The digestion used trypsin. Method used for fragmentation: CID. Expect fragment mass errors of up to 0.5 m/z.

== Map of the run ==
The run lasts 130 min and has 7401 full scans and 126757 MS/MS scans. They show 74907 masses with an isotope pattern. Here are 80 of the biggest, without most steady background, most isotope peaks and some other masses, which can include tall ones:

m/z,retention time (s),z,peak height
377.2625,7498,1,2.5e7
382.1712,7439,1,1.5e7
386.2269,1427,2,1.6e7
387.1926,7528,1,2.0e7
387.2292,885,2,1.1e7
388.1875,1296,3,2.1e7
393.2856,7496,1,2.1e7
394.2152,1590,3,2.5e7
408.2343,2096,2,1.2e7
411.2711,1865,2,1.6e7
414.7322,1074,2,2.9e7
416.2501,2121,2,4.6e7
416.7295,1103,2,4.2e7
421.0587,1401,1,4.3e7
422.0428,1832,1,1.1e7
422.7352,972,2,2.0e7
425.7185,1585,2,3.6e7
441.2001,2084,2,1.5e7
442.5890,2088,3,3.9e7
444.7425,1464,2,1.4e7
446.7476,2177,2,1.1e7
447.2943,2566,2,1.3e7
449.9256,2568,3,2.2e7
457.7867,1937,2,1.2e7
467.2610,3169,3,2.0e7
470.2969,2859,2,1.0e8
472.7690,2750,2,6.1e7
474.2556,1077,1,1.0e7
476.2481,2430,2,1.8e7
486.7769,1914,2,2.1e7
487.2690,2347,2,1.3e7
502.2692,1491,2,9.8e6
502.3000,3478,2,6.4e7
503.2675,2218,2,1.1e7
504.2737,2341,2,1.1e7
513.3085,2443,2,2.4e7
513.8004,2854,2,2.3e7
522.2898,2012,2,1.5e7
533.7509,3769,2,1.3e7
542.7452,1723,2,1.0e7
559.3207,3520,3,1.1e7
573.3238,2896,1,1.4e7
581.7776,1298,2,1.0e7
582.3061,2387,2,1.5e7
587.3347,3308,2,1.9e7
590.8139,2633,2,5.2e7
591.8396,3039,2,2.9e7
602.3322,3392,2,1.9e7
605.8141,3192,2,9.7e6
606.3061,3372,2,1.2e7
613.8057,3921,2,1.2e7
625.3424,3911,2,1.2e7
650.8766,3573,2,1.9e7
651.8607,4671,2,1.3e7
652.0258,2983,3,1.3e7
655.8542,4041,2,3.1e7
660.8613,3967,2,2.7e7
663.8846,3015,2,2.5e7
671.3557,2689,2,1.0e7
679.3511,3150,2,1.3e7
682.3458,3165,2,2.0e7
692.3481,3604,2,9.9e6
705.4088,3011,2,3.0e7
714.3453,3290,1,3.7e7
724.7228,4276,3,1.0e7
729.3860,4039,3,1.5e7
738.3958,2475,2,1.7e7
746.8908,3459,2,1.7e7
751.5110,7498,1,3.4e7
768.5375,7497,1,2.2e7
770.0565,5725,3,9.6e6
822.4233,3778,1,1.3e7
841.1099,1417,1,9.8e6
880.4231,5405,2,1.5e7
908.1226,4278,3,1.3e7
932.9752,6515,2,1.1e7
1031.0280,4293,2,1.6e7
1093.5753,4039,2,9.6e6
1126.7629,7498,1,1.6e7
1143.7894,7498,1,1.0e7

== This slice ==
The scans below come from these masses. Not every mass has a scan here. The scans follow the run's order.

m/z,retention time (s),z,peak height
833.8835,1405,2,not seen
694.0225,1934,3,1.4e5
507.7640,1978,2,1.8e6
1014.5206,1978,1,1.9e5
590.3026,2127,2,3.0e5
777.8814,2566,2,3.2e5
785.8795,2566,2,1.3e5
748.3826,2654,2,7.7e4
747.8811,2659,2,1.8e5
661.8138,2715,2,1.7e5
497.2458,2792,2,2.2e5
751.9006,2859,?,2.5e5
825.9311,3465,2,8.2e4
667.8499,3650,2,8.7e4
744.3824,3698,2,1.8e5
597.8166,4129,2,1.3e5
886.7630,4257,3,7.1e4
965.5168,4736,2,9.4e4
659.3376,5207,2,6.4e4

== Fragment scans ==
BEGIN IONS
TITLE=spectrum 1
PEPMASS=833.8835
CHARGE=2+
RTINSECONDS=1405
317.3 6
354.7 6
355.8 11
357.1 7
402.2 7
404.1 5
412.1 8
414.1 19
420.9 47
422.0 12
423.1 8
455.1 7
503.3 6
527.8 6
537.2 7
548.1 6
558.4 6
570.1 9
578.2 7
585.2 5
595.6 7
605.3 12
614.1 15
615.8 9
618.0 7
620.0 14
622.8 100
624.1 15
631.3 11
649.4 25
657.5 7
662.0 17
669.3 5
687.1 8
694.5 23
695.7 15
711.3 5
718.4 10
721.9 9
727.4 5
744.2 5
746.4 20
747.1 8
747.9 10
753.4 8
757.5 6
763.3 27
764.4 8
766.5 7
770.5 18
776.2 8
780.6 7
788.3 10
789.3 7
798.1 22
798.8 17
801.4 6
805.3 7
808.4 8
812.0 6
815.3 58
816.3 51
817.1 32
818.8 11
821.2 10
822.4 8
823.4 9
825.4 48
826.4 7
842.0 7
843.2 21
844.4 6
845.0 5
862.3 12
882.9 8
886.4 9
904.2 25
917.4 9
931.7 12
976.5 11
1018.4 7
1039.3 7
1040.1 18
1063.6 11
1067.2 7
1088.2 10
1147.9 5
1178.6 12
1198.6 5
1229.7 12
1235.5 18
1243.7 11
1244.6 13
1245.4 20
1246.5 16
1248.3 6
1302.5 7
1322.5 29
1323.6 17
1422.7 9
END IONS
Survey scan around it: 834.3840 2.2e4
Best candidate: SSGISGDSNVNGGTSATR
How sure: 99%
Next best: none
Fragment annotation:
ion	m/z
a(5)	404.1
b(5)-H2O	414.1
y(7)	649.4
y(14)++	662.0
y(15)++	718.4
y(8)	763.3
y(8) isotope	764.4
b(9)-NH3	788.3
b(9)	805.3
y(9)	862.3
b(10)-H2O	886.4
b(10)	904.2
y(10)	976.5
b(11)	1018.4
y(12)	1178.6
y(13)	1235.5
b(15)-H2O	1302.5
y(14)	1322.5
y(14) isotope	1323.6

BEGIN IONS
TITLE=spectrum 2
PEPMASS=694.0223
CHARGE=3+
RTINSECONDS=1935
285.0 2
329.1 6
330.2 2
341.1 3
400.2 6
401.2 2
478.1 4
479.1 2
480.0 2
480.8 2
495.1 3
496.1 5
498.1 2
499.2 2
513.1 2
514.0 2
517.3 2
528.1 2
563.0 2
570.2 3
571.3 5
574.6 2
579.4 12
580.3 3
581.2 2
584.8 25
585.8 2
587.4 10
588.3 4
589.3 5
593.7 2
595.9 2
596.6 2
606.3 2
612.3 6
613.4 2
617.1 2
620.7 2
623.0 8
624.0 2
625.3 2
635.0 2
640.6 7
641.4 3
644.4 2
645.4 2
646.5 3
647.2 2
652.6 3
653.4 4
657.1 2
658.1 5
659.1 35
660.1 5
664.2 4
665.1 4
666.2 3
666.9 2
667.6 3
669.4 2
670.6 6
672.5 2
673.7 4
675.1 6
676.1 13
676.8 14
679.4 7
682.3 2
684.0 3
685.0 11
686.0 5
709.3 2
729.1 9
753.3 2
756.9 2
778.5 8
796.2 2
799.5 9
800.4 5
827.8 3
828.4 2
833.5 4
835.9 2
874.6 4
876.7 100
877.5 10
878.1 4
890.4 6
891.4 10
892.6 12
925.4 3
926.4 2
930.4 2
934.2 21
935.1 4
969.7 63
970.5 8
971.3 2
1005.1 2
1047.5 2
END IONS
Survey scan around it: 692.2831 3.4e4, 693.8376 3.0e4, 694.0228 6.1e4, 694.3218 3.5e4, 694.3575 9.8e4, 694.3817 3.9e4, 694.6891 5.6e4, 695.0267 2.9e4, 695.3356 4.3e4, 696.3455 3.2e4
Best candidate: AAADPVVETTAEPAAGDAKPAK
How sure: 99%
Next best: none
Fragment annotation:
ion	m/z
b(4)	329.1
y(18)+++	584.8
y(15)++	729.1
y(16)++	778.5
y(18)++	876.7
y(19)++	934.2
y(20)++	969.7

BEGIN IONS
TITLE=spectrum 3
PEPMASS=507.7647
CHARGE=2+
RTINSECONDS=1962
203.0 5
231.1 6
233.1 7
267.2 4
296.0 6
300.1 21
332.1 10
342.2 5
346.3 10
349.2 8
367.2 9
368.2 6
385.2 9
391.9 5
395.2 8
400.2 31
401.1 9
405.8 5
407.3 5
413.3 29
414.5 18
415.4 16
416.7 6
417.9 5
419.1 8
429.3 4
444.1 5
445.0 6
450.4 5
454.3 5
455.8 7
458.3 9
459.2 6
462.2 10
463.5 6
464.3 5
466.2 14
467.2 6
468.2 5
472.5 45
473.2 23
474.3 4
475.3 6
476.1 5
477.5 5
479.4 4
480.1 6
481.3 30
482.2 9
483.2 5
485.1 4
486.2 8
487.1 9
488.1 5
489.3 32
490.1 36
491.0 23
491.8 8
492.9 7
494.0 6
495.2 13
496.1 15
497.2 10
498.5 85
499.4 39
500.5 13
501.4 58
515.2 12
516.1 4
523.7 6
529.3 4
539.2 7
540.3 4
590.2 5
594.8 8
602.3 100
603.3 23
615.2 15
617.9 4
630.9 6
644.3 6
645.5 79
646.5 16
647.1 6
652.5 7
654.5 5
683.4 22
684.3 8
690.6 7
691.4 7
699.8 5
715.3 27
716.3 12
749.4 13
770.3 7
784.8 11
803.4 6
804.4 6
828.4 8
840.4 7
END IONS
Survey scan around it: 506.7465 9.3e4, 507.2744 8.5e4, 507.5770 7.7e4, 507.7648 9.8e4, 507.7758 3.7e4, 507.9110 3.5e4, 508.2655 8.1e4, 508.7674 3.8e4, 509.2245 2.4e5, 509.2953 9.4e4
Best candidate: ADLLSDPQR
How sure: 99%
Next best: none
Fragment annotation:
ion	m/z
b(3)	300.1
a(4)	385.2
b(4)-H2O	395.2
y(3)	400.2
y(3) isotope	401.1
b(4)	413.3
y(8)++	472.5
precursor-H2O++	498.5
y(4)	515.2
y(4) isotope	516.1
y(5)	602.3
y(5) isotope	603.3
b(6)	615.2
y(6)	715.3
y(6) isotope	716.3
y(7)	828.4
b(8)	840.4

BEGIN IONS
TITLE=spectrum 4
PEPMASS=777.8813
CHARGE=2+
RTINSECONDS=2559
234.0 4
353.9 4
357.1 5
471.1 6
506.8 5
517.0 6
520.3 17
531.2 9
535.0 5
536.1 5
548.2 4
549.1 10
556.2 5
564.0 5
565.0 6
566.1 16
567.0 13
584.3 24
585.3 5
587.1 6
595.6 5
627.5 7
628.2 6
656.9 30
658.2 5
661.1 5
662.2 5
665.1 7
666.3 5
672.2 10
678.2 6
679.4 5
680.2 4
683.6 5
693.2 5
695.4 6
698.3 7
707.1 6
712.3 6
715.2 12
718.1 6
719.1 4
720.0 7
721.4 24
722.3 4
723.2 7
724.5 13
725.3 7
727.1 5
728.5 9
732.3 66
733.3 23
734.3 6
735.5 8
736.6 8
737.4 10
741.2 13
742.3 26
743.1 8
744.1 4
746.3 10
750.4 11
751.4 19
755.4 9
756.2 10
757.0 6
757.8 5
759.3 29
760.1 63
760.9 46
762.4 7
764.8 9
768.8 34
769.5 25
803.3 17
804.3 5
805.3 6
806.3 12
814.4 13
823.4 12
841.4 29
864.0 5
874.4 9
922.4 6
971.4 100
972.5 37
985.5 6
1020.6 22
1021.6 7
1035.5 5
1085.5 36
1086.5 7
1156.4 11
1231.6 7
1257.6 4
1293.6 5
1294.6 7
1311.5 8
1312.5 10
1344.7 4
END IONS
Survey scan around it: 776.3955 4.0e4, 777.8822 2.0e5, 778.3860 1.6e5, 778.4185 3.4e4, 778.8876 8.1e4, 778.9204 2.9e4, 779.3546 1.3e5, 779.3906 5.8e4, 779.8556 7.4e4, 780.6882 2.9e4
Best candidate: LPSTANPAAPDMVDR
How sure: 99%
Next best: none
Fragment annotation:
ion	m/z
y(4)	520.3
a(6)	556.2
b(6)-H2O	566.1
b(6)	584.3
b(6) isotope	585.3
y(6)-NH3	715.2
y(14)++	721.4
y(6)	732.3
y(6) isotope	733.3
precursor-H2O++	768.8
y(7)	803.3
y(7) isotope	804.3
b(9)-H2O	805.3
b(9)-NH3	806.3
b(9)	823.4
y(8)	874.4
y(9)	971.4
y(9) isotope	972.5
b(11)	1035.5
y(10)	1085.5
y(10) isotope	1086.5
y(11)	1156.4
y(12)	1257.6
y(13)	1344.7

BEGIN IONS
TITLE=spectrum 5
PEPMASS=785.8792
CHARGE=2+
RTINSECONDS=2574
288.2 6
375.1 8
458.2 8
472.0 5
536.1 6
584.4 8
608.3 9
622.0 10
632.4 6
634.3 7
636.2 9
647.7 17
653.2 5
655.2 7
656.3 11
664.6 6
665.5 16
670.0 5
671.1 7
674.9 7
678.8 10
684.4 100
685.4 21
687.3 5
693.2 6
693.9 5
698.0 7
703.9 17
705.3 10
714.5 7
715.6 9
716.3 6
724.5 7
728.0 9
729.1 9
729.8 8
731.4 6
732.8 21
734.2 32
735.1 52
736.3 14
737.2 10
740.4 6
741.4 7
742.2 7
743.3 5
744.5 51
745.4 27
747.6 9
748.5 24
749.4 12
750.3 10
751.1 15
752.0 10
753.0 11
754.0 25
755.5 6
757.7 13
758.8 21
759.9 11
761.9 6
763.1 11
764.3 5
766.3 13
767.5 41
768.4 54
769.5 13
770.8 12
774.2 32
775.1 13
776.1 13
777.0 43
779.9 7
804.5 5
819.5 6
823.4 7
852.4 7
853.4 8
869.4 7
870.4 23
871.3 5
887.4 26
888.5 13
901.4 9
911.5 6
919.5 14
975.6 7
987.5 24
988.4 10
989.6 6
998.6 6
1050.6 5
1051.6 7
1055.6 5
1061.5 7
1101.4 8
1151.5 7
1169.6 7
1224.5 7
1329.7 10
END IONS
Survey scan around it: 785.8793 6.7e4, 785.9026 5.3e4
Against scan 4, this peptide measures about 16.00 Da heavier. The peaks in common include scan 4's b(6) and b(9). Shifted by that mass: that scan's y(4) to 536.1, y(6) to 748.5, y(7) to 819.5, y(9) to 987.5, y(10) to 1101.4.
Best candidate: LPSTANPAAPDM[Oxidation]VDR
How sure: 90%
Next best: none
Fragment annotation:
ion	m/z
y(4)	536.1
b(6)	584.4
y(5)-NH3	634.3
y(6)	748.5
y(6) isotope	749.4
precursor-H2O++	777.0
y(7)	819.5
b(9)	823.4
y(9)	987.5
y(9) isotope	988.4
y(10)	1101.4

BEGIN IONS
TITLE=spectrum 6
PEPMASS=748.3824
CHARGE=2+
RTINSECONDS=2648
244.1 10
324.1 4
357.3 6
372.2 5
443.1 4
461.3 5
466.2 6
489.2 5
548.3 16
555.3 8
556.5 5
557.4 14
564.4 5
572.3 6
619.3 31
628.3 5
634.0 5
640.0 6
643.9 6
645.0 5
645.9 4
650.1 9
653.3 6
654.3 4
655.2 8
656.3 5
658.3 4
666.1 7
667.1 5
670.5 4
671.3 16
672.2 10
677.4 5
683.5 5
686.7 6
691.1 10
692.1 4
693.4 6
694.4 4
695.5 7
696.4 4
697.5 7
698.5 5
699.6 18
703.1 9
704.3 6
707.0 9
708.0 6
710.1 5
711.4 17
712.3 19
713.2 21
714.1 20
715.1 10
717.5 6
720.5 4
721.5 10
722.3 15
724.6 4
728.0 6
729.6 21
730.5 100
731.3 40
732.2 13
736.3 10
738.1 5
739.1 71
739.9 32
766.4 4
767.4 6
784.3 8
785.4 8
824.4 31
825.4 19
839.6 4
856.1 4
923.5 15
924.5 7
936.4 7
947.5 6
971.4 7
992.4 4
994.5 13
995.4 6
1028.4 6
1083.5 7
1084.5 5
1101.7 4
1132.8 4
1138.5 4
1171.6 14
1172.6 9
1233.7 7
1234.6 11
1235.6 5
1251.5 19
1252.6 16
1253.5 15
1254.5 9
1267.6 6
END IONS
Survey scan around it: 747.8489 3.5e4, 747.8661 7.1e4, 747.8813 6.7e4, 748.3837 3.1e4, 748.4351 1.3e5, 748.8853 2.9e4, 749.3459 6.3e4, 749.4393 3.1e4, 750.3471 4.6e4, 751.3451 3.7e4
Best candidate: QVDSAAVLYNASTR via the M+1 peak
How sure: 99%
Next best: none
Fragment annotation:
ion	m/z
y(5)	548.3
b(6)-NH3	555.3
b(6)	572.3
b(7)-H2O	653.3
b(7)	671.3
y(6)-H2O	693.4
y(6)	711.4
precursor-H2O++	739.1
b(8)-H2O	766.4
b(8)-NH3	767.4
y(7)	824.4
y(7) isotope	825.4
y(8)	923.5
y(8) isotope	924.5
b(9)	947.5
y(9)	994.5
y(9) isotope	995.4
y(12)	1267.6

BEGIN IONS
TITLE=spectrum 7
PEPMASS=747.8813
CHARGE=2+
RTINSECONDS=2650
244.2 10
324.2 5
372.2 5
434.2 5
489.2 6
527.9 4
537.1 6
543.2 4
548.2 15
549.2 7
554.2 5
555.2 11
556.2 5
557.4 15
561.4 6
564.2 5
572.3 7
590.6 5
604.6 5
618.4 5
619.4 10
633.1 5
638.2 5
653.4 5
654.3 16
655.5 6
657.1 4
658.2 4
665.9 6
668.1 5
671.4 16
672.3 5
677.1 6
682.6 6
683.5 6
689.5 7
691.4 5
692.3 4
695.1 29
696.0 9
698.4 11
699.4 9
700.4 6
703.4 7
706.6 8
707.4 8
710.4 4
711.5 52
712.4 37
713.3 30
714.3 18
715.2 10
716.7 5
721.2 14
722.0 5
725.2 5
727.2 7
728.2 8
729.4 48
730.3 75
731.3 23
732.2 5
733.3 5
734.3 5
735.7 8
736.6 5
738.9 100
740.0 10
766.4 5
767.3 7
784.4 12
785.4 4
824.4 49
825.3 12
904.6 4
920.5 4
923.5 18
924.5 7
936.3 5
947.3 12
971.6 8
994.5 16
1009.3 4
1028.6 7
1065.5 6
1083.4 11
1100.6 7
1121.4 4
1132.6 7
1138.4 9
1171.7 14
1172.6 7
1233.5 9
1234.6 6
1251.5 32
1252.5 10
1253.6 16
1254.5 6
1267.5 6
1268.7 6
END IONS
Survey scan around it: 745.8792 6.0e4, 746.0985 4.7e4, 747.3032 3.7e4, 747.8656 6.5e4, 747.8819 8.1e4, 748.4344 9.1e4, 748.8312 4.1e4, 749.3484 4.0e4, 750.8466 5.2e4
Best candidate: QVDSAAVLYNASTR
How sure: 99%
Next best: none
Fragment annotation:
ion	m/z
y(4)	434.2
y(5)	548.2
y(5) isotope	549.2
b(6)-H2O	554.2
b(6)-NH3	555.2
b(6)-NH3 isotope	556.2
b(6)	572.3
b(7)-H2O	653.4
b(7)-NH3	654.3
b(7)	671.4
b(7) isotope	672.3
y(6)	711.5
precursor-H2O++	738.9
b(8)-H2O	766.4
b(8)-NH3	767.3
b(8)	784.4
b(8) isotope	785.4
y(7)	824.4
y(7) isotope	825.3
y(8)	923.5
y(8) isotope	924.5
b(9)	947.3
y(9)	994.5
y(10)	1065.5
b(11)	1132.6
y(12)	1267.5

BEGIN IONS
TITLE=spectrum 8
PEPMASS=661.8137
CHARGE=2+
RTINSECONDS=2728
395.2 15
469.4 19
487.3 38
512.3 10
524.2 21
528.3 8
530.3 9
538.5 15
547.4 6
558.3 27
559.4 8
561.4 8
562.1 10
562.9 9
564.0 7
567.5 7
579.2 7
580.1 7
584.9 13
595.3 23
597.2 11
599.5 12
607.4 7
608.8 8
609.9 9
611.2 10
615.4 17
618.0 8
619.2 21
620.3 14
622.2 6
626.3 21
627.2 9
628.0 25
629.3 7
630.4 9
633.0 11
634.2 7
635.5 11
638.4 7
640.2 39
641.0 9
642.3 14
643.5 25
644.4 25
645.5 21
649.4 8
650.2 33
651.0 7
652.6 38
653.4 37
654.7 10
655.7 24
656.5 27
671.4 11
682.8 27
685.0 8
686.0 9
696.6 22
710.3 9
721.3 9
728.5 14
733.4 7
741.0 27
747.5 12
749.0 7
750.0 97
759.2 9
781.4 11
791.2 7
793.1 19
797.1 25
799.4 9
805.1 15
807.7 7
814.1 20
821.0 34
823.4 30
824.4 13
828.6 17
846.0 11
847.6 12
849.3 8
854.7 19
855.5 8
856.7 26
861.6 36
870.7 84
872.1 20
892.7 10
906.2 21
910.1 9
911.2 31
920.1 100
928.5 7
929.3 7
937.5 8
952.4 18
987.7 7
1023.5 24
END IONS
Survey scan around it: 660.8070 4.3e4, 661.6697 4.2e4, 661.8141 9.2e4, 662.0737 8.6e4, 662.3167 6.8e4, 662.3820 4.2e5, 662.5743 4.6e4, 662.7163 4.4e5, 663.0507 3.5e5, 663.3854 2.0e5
Best candidate: EAVAEDLAEGYR
How sure: 90%
Next best: none
Fragment annotation:
ion	m/z
y(3)	395.2
y(4)	524.2
y(5)	595.3
b(6)-H2O or y(11)++	597.2
b(6)	615.4
precursor-H2O++	652.6
b(7)-H2O	710.3
b(7)	728.5
b(8)-H2O	781.4
b(8)	799.4
y(7)	823.4
y(7) isotope	824.4
b(9)	928.5
y(8)	952.4
y(9)	1023.5

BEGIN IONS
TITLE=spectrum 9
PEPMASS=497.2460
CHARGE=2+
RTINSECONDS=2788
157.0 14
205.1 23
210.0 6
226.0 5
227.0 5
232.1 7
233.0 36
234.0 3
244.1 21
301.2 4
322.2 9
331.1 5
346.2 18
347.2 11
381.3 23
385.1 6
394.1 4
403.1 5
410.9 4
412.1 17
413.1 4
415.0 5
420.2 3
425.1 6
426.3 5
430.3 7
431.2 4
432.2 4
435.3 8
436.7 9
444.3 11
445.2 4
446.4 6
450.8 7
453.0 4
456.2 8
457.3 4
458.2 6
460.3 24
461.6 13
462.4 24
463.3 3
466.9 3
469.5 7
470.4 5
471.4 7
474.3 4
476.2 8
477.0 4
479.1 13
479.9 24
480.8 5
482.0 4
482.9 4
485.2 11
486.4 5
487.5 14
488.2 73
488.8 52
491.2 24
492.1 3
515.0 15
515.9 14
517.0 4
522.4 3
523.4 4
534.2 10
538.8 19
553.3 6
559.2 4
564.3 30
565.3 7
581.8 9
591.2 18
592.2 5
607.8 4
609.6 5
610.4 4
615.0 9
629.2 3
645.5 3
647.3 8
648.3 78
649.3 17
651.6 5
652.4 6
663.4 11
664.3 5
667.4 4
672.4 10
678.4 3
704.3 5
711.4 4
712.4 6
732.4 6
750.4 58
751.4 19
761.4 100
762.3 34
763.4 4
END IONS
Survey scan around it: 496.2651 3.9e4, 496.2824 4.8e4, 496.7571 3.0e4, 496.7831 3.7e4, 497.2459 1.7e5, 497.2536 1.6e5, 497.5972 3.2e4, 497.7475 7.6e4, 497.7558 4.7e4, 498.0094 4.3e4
Best candidate: TMIGMIDGR
How sure: 99%
Next best: none
Fragment annotation:
ion	m/z
y(1)-H2O	157.0
a(2)	205.1
y(2)	232.1
b(2)	233.0
b(3)	346.2
y(3)	347.2
y(7)++	381.3
b(4)-H2O	385.1
b(4)	403.1
y(4)	460.3
precursor-H2O++	488.2
b(5)	534.2
y(5)	591.2
y(5) isotope	592.2
b(6)-H2O	629.2
b(6)	647.3
y(6)	648.3
y(6) isotope	649.3
y(7)	761.4

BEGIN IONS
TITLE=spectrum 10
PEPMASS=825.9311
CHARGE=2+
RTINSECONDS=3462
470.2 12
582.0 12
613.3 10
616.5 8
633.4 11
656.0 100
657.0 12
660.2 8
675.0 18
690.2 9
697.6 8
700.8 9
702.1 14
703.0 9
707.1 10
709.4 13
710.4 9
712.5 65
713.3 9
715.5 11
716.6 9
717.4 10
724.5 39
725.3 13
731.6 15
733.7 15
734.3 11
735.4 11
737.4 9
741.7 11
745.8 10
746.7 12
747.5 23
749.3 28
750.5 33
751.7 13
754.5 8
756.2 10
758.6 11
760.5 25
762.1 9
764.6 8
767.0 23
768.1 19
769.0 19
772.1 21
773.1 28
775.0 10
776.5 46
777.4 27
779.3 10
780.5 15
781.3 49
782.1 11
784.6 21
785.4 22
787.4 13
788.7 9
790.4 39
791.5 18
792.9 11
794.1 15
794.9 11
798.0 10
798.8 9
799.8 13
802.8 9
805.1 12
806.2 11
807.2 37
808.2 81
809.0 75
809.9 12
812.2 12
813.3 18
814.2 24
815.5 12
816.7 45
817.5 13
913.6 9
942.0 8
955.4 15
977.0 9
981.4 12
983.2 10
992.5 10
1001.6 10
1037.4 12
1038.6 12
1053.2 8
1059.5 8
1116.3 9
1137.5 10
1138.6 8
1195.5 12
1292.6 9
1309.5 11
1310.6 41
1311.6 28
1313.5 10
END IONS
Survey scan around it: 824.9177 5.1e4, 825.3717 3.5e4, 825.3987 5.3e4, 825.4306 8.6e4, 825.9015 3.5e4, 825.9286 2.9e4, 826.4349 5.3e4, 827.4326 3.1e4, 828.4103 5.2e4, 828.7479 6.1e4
Best candidate: ILLPDGSYGTYPTPR via the M+1 peak
How sure: 98%
Next best: none
Fragment annotation:
ion	m/z
y(4)	470.2
y(5)	633.4
y(12)++	656.0
y(13)++	712.5
y(6)	734.3
precursor-H2O++	816.7
y(12)	1310.6
y(12) isotope	1311.6

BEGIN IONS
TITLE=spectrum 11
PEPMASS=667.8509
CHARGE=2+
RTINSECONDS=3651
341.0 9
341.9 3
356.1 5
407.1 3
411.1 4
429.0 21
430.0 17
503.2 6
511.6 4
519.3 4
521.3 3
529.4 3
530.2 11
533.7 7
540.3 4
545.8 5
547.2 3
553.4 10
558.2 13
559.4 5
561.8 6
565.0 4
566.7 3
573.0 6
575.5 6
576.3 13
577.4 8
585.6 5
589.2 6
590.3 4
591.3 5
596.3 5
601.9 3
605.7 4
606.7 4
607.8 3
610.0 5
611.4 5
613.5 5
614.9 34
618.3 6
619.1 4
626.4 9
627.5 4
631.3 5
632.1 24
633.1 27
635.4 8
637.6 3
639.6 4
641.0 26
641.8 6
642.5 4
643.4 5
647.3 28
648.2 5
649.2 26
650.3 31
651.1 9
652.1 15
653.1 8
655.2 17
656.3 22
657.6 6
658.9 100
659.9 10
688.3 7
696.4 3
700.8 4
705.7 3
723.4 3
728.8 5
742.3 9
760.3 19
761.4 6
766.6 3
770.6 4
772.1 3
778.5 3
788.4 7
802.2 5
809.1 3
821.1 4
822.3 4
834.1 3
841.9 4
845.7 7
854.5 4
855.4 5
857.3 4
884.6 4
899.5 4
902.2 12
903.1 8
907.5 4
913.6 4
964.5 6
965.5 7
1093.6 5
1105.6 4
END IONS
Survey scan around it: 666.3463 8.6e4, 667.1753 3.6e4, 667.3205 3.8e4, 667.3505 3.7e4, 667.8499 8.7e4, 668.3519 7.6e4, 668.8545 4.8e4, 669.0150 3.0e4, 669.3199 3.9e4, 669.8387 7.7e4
Best candidate: QLEGFLADINSK
How sure: 98%
Next best: none
Fragment annotation:
ion	m/z
b(4)-NH3	411.1
b(5)-NH3 or y(5)-H2O	558.2
y(5)	576.3
y(6)	647.3
y(6) isotope	648.2
precursor-H2O++	658.9
b(6)	688.3
b(7)-NH3 or y(7)-H2O	742.3
y(7)	760.3
y(7) isotope	761.4
b(8)-NH3	857.3
y(8)	907.5
y(9)	964.5
y(10)	1093.6

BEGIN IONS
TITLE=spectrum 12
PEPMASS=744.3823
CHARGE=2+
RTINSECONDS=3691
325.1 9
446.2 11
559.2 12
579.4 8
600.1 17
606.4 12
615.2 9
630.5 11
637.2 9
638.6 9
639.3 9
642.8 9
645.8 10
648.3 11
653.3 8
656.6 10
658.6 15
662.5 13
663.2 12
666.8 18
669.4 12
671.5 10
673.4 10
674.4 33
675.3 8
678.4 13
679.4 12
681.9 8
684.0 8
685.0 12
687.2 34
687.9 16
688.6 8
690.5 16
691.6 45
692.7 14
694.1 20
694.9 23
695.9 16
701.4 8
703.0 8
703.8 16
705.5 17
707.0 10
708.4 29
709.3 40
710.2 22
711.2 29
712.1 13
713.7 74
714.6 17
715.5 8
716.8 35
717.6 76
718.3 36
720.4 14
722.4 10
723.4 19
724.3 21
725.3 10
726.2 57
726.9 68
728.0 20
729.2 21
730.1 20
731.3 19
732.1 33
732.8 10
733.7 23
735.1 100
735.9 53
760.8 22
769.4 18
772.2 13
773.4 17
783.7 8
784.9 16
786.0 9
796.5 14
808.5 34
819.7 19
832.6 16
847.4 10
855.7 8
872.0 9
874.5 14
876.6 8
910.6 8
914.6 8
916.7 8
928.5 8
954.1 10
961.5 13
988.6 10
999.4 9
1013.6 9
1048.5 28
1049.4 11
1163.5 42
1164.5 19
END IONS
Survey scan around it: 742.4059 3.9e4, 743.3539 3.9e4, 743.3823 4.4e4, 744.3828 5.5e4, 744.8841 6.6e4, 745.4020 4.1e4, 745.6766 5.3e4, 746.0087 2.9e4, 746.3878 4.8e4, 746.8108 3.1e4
Best candidate: NPIDSSTVDLLEGK
How sure: 99%
Next best: none
Fragment annotation:
ion	m/z
b(3)	325.1
y(4)	446.2
y(5)	559.2
y(6)	674.4
y(6) isotope	675.3
precursor-H2O++	735.1
y(7)	773.4
y(8)	874.5
y(9)	961.5
y(10)	1048.5
y(10) isotope	1049.4
y(11)	1163.5
y(11) isotope	1164.5

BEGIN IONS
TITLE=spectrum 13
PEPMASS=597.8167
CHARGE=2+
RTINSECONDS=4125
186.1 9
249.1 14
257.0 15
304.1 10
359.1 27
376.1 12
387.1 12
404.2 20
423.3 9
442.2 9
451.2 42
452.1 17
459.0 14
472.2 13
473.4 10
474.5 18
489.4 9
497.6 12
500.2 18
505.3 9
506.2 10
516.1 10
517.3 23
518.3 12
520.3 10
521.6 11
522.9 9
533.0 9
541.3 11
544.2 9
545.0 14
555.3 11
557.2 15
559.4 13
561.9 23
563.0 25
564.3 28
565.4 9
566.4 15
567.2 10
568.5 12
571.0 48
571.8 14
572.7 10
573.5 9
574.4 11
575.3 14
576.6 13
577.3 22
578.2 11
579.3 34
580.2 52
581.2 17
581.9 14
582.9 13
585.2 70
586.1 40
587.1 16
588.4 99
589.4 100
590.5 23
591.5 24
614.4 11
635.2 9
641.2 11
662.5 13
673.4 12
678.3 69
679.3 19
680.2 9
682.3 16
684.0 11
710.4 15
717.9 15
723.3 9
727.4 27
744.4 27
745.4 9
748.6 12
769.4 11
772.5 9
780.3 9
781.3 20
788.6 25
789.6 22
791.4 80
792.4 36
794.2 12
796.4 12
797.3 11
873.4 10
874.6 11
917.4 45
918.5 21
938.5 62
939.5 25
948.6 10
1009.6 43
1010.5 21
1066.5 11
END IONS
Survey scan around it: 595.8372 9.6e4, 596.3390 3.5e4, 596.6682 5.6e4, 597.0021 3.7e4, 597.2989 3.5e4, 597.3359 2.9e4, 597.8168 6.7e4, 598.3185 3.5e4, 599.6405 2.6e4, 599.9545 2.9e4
Best candidate: ANAFLNIFER
How sure: 99%
Next best: none
Fragment annotation:
ion	m/z
b(2)	186.1
b(3)	257.0
y(2)	304.1
a(4)	376.1
b(4)	404.2
y(3)	451.2
y(3) isotope	452.1
b(5)-NH3	500.2
b(5)	517.3
y(4)	564.3
y(4) isotope	565.4
y(5)	678.3
y(5) isotope	679.3
b(7)-NH3	727.4
b(7)	744.4
b(7) isotope	745.4
y(6)	791.4
y(6) isotope	792.4
b(8)-H2O	873.4
y(7)	938.5
y(7) isotope	939.5
y(8)	1009.6
y(8) isotope	1010.5

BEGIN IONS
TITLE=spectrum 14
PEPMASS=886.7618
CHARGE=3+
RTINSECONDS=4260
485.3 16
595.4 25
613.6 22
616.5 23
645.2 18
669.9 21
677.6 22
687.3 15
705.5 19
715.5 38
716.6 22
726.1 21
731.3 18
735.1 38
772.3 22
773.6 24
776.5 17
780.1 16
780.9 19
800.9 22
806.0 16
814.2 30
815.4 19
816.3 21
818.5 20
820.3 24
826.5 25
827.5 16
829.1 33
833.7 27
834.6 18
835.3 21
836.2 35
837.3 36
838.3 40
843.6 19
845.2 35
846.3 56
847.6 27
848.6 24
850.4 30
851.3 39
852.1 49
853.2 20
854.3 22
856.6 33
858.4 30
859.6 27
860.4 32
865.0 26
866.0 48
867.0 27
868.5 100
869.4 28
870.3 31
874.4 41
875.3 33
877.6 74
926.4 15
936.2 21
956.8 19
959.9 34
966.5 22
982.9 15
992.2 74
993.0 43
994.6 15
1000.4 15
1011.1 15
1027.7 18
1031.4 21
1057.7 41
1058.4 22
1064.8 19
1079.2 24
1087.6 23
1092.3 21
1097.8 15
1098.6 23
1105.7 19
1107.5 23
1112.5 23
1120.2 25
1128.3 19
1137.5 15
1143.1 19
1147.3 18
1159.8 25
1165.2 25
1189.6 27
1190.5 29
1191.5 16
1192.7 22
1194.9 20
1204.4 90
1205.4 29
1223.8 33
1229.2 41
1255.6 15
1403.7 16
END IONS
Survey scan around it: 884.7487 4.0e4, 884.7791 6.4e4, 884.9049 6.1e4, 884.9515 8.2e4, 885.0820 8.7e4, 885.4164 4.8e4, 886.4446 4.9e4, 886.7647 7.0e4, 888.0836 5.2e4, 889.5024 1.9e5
Best candidate: HLNVFDEGDVETAAEALDDMPIKK via the M+1 peak
How sure: 95%
Next best: none
Fragment annotation:
ion	m/z
y(4)	485.3
y(5)	616.5
y(6)	731.3
y(7)	846.3
y(18)++	966.5
y(20)++	1097.8
y(21)++	1147.3
y(10)	1159.8
y(22)++	1204.4
b(11)	1255.6

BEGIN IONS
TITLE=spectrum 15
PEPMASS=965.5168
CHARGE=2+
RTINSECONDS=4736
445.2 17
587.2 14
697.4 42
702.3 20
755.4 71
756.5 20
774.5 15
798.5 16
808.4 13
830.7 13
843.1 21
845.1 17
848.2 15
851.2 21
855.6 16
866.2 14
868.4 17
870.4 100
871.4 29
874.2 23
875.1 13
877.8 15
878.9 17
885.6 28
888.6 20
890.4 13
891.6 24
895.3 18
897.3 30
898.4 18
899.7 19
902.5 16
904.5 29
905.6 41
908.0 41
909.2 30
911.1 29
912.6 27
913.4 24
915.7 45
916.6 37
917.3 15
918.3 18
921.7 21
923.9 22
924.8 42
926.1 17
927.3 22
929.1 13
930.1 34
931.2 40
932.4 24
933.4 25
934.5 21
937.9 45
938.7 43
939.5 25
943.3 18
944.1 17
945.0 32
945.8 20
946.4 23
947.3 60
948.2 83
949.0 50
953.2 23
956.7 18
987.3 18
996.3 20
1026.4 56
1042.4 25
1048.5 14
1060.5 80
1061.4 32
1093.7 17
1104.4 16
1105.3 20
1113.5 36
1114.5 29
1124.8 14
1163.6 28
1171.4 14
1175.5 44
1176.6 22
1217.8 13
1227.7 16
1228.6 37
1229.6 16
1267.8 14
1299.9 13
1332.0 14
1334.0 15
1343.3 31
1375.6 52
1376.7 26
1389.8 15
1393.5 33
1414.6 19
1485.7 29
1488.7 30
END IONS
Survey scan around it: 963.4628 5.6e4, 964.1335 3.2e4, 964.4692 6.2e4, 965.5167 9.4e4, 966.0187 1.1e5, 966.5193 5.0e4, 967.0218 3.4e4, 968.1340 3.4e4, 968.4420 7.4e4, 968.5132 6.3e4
Best candidate: GSLIAIFDSGVDPAAAGLQK
How sure: 99%
Next best: none
Fragment annotation:
ion	m/z
y(4)	445.2
y(6)	587.2
b(7)	702.3
y(8)	755.4
y(8) isotope	756.5
y(9)	870.4
y(9) isotope	871.4
b(9)	904.5
precursor-H2O++	956.7
y(11)	1026.4
b(11)-H2O	1042.4
b(11)	1060.5
b(11) isotope	1061.4
y(12)	1113.5
y(12) isotope	1114.5
b(12)	1175.5
b(12) isotope	1176.6
y(13)	1228.6
y(13) isotope	1229.6
y(14)	1375.6
y(14) isotope	1376.7
b(15)	1414.6
b(16)	1485.7
y(15)	1488.7

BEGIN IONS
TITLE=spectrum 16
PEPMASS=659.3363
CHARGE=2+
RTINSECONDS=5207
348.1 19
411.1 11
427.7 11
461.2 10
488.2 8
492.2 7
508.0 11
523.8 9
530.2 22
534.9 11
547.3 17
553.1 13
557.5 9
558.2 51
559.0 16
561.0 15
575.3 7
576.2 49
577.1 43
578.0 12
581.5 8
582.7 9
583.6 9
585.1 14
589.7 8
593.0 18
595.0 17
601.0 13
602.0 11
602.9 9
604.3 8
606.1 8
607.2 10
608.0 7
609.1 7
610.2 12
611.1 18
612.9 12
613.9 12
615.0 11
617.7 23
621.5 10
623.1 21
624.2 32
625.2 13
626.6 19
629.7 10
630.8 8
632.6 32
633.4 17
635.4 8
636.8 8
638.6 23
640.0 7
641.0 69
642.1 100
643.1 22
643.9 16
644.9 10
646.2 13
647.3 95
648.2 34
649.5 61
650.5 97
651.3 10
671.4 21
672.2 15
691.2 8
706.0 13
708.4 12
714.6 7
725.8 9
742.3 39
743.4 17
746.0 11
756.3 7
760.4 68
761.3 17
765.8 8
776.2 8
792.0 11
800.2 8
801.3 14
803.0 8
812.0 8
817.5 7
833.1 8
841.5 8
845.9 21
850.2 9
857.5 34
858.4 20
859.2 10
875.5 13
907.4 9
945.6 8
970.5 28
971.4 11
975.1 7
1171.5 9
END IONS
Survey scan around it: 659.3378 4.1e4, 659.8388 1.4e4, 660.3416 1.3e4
Relative to scan 11, the neutral mass is about 17.03 Da lighter. The peaks in common include scan 11's y(5), y(6), y(7) and y(8). Shifted by that mass: scan 11's b(6) to 671.4.
Best candidate: [Gln->pyro-Glu]-QLEGFLADINSK
How sure: 99%
Next best: none
Fragment annotation:
ion	m/z
y(3)	348.1
b(4)	411.1
y(4)	461.2
y(10)++	547.3
b(5)	558.2
y(5)	576.2
y(11)++	604.3
y(6)	647.3
y(6) isotope	648.2
precursor-H2O++	650.5
b(6)	671.4
b(7)	742.3
b(7) isotope	743.4
y(7)	760.4
y(7) isotope	761.3
y(8)	907.4
b(9)	970.5
b(9) isotope	971.4
b(11)	1171.5

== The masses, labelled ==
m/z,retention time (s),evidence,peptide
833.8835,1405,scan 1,SSGISGDSNVNGGTSATR
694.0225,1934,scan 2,AAADPVVETTAEPAAGDAKPAK
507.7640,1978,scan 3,ADLLSDPQR
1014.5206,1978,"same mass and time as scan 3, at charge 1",ADLLSDPQR
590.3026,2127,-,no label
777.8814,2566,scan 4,LPSTANPAAPDMVDR
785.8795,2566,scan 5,LPSTANPAAPDM[Oxidation]VDR
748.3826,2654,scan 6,QVDSAAVLYNASTR via the M+1 peak
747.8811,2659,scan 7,QVDSAAVLYNASTR
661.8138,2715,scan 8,EAVAEDLAEGYR
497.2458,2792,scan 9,TMIGMIDGR
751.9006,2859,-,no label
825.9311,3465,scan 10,ILLPDGSYGTYPTPR via the M+1 peak
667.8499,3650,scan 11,QLEGFLADINSK
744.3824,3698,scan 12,NPIDSSTVDLLEGK
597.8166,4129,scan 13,ANAFLNIFER
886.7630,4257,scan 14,HLNVFDEGDVETAAEALDDMPIKK via the M+1 peak
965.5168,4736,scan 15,GSLIAIFDSGVDPAAAGLQK
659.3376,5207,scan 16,[Gln->pyro-Glu]-QLEGFLADINSK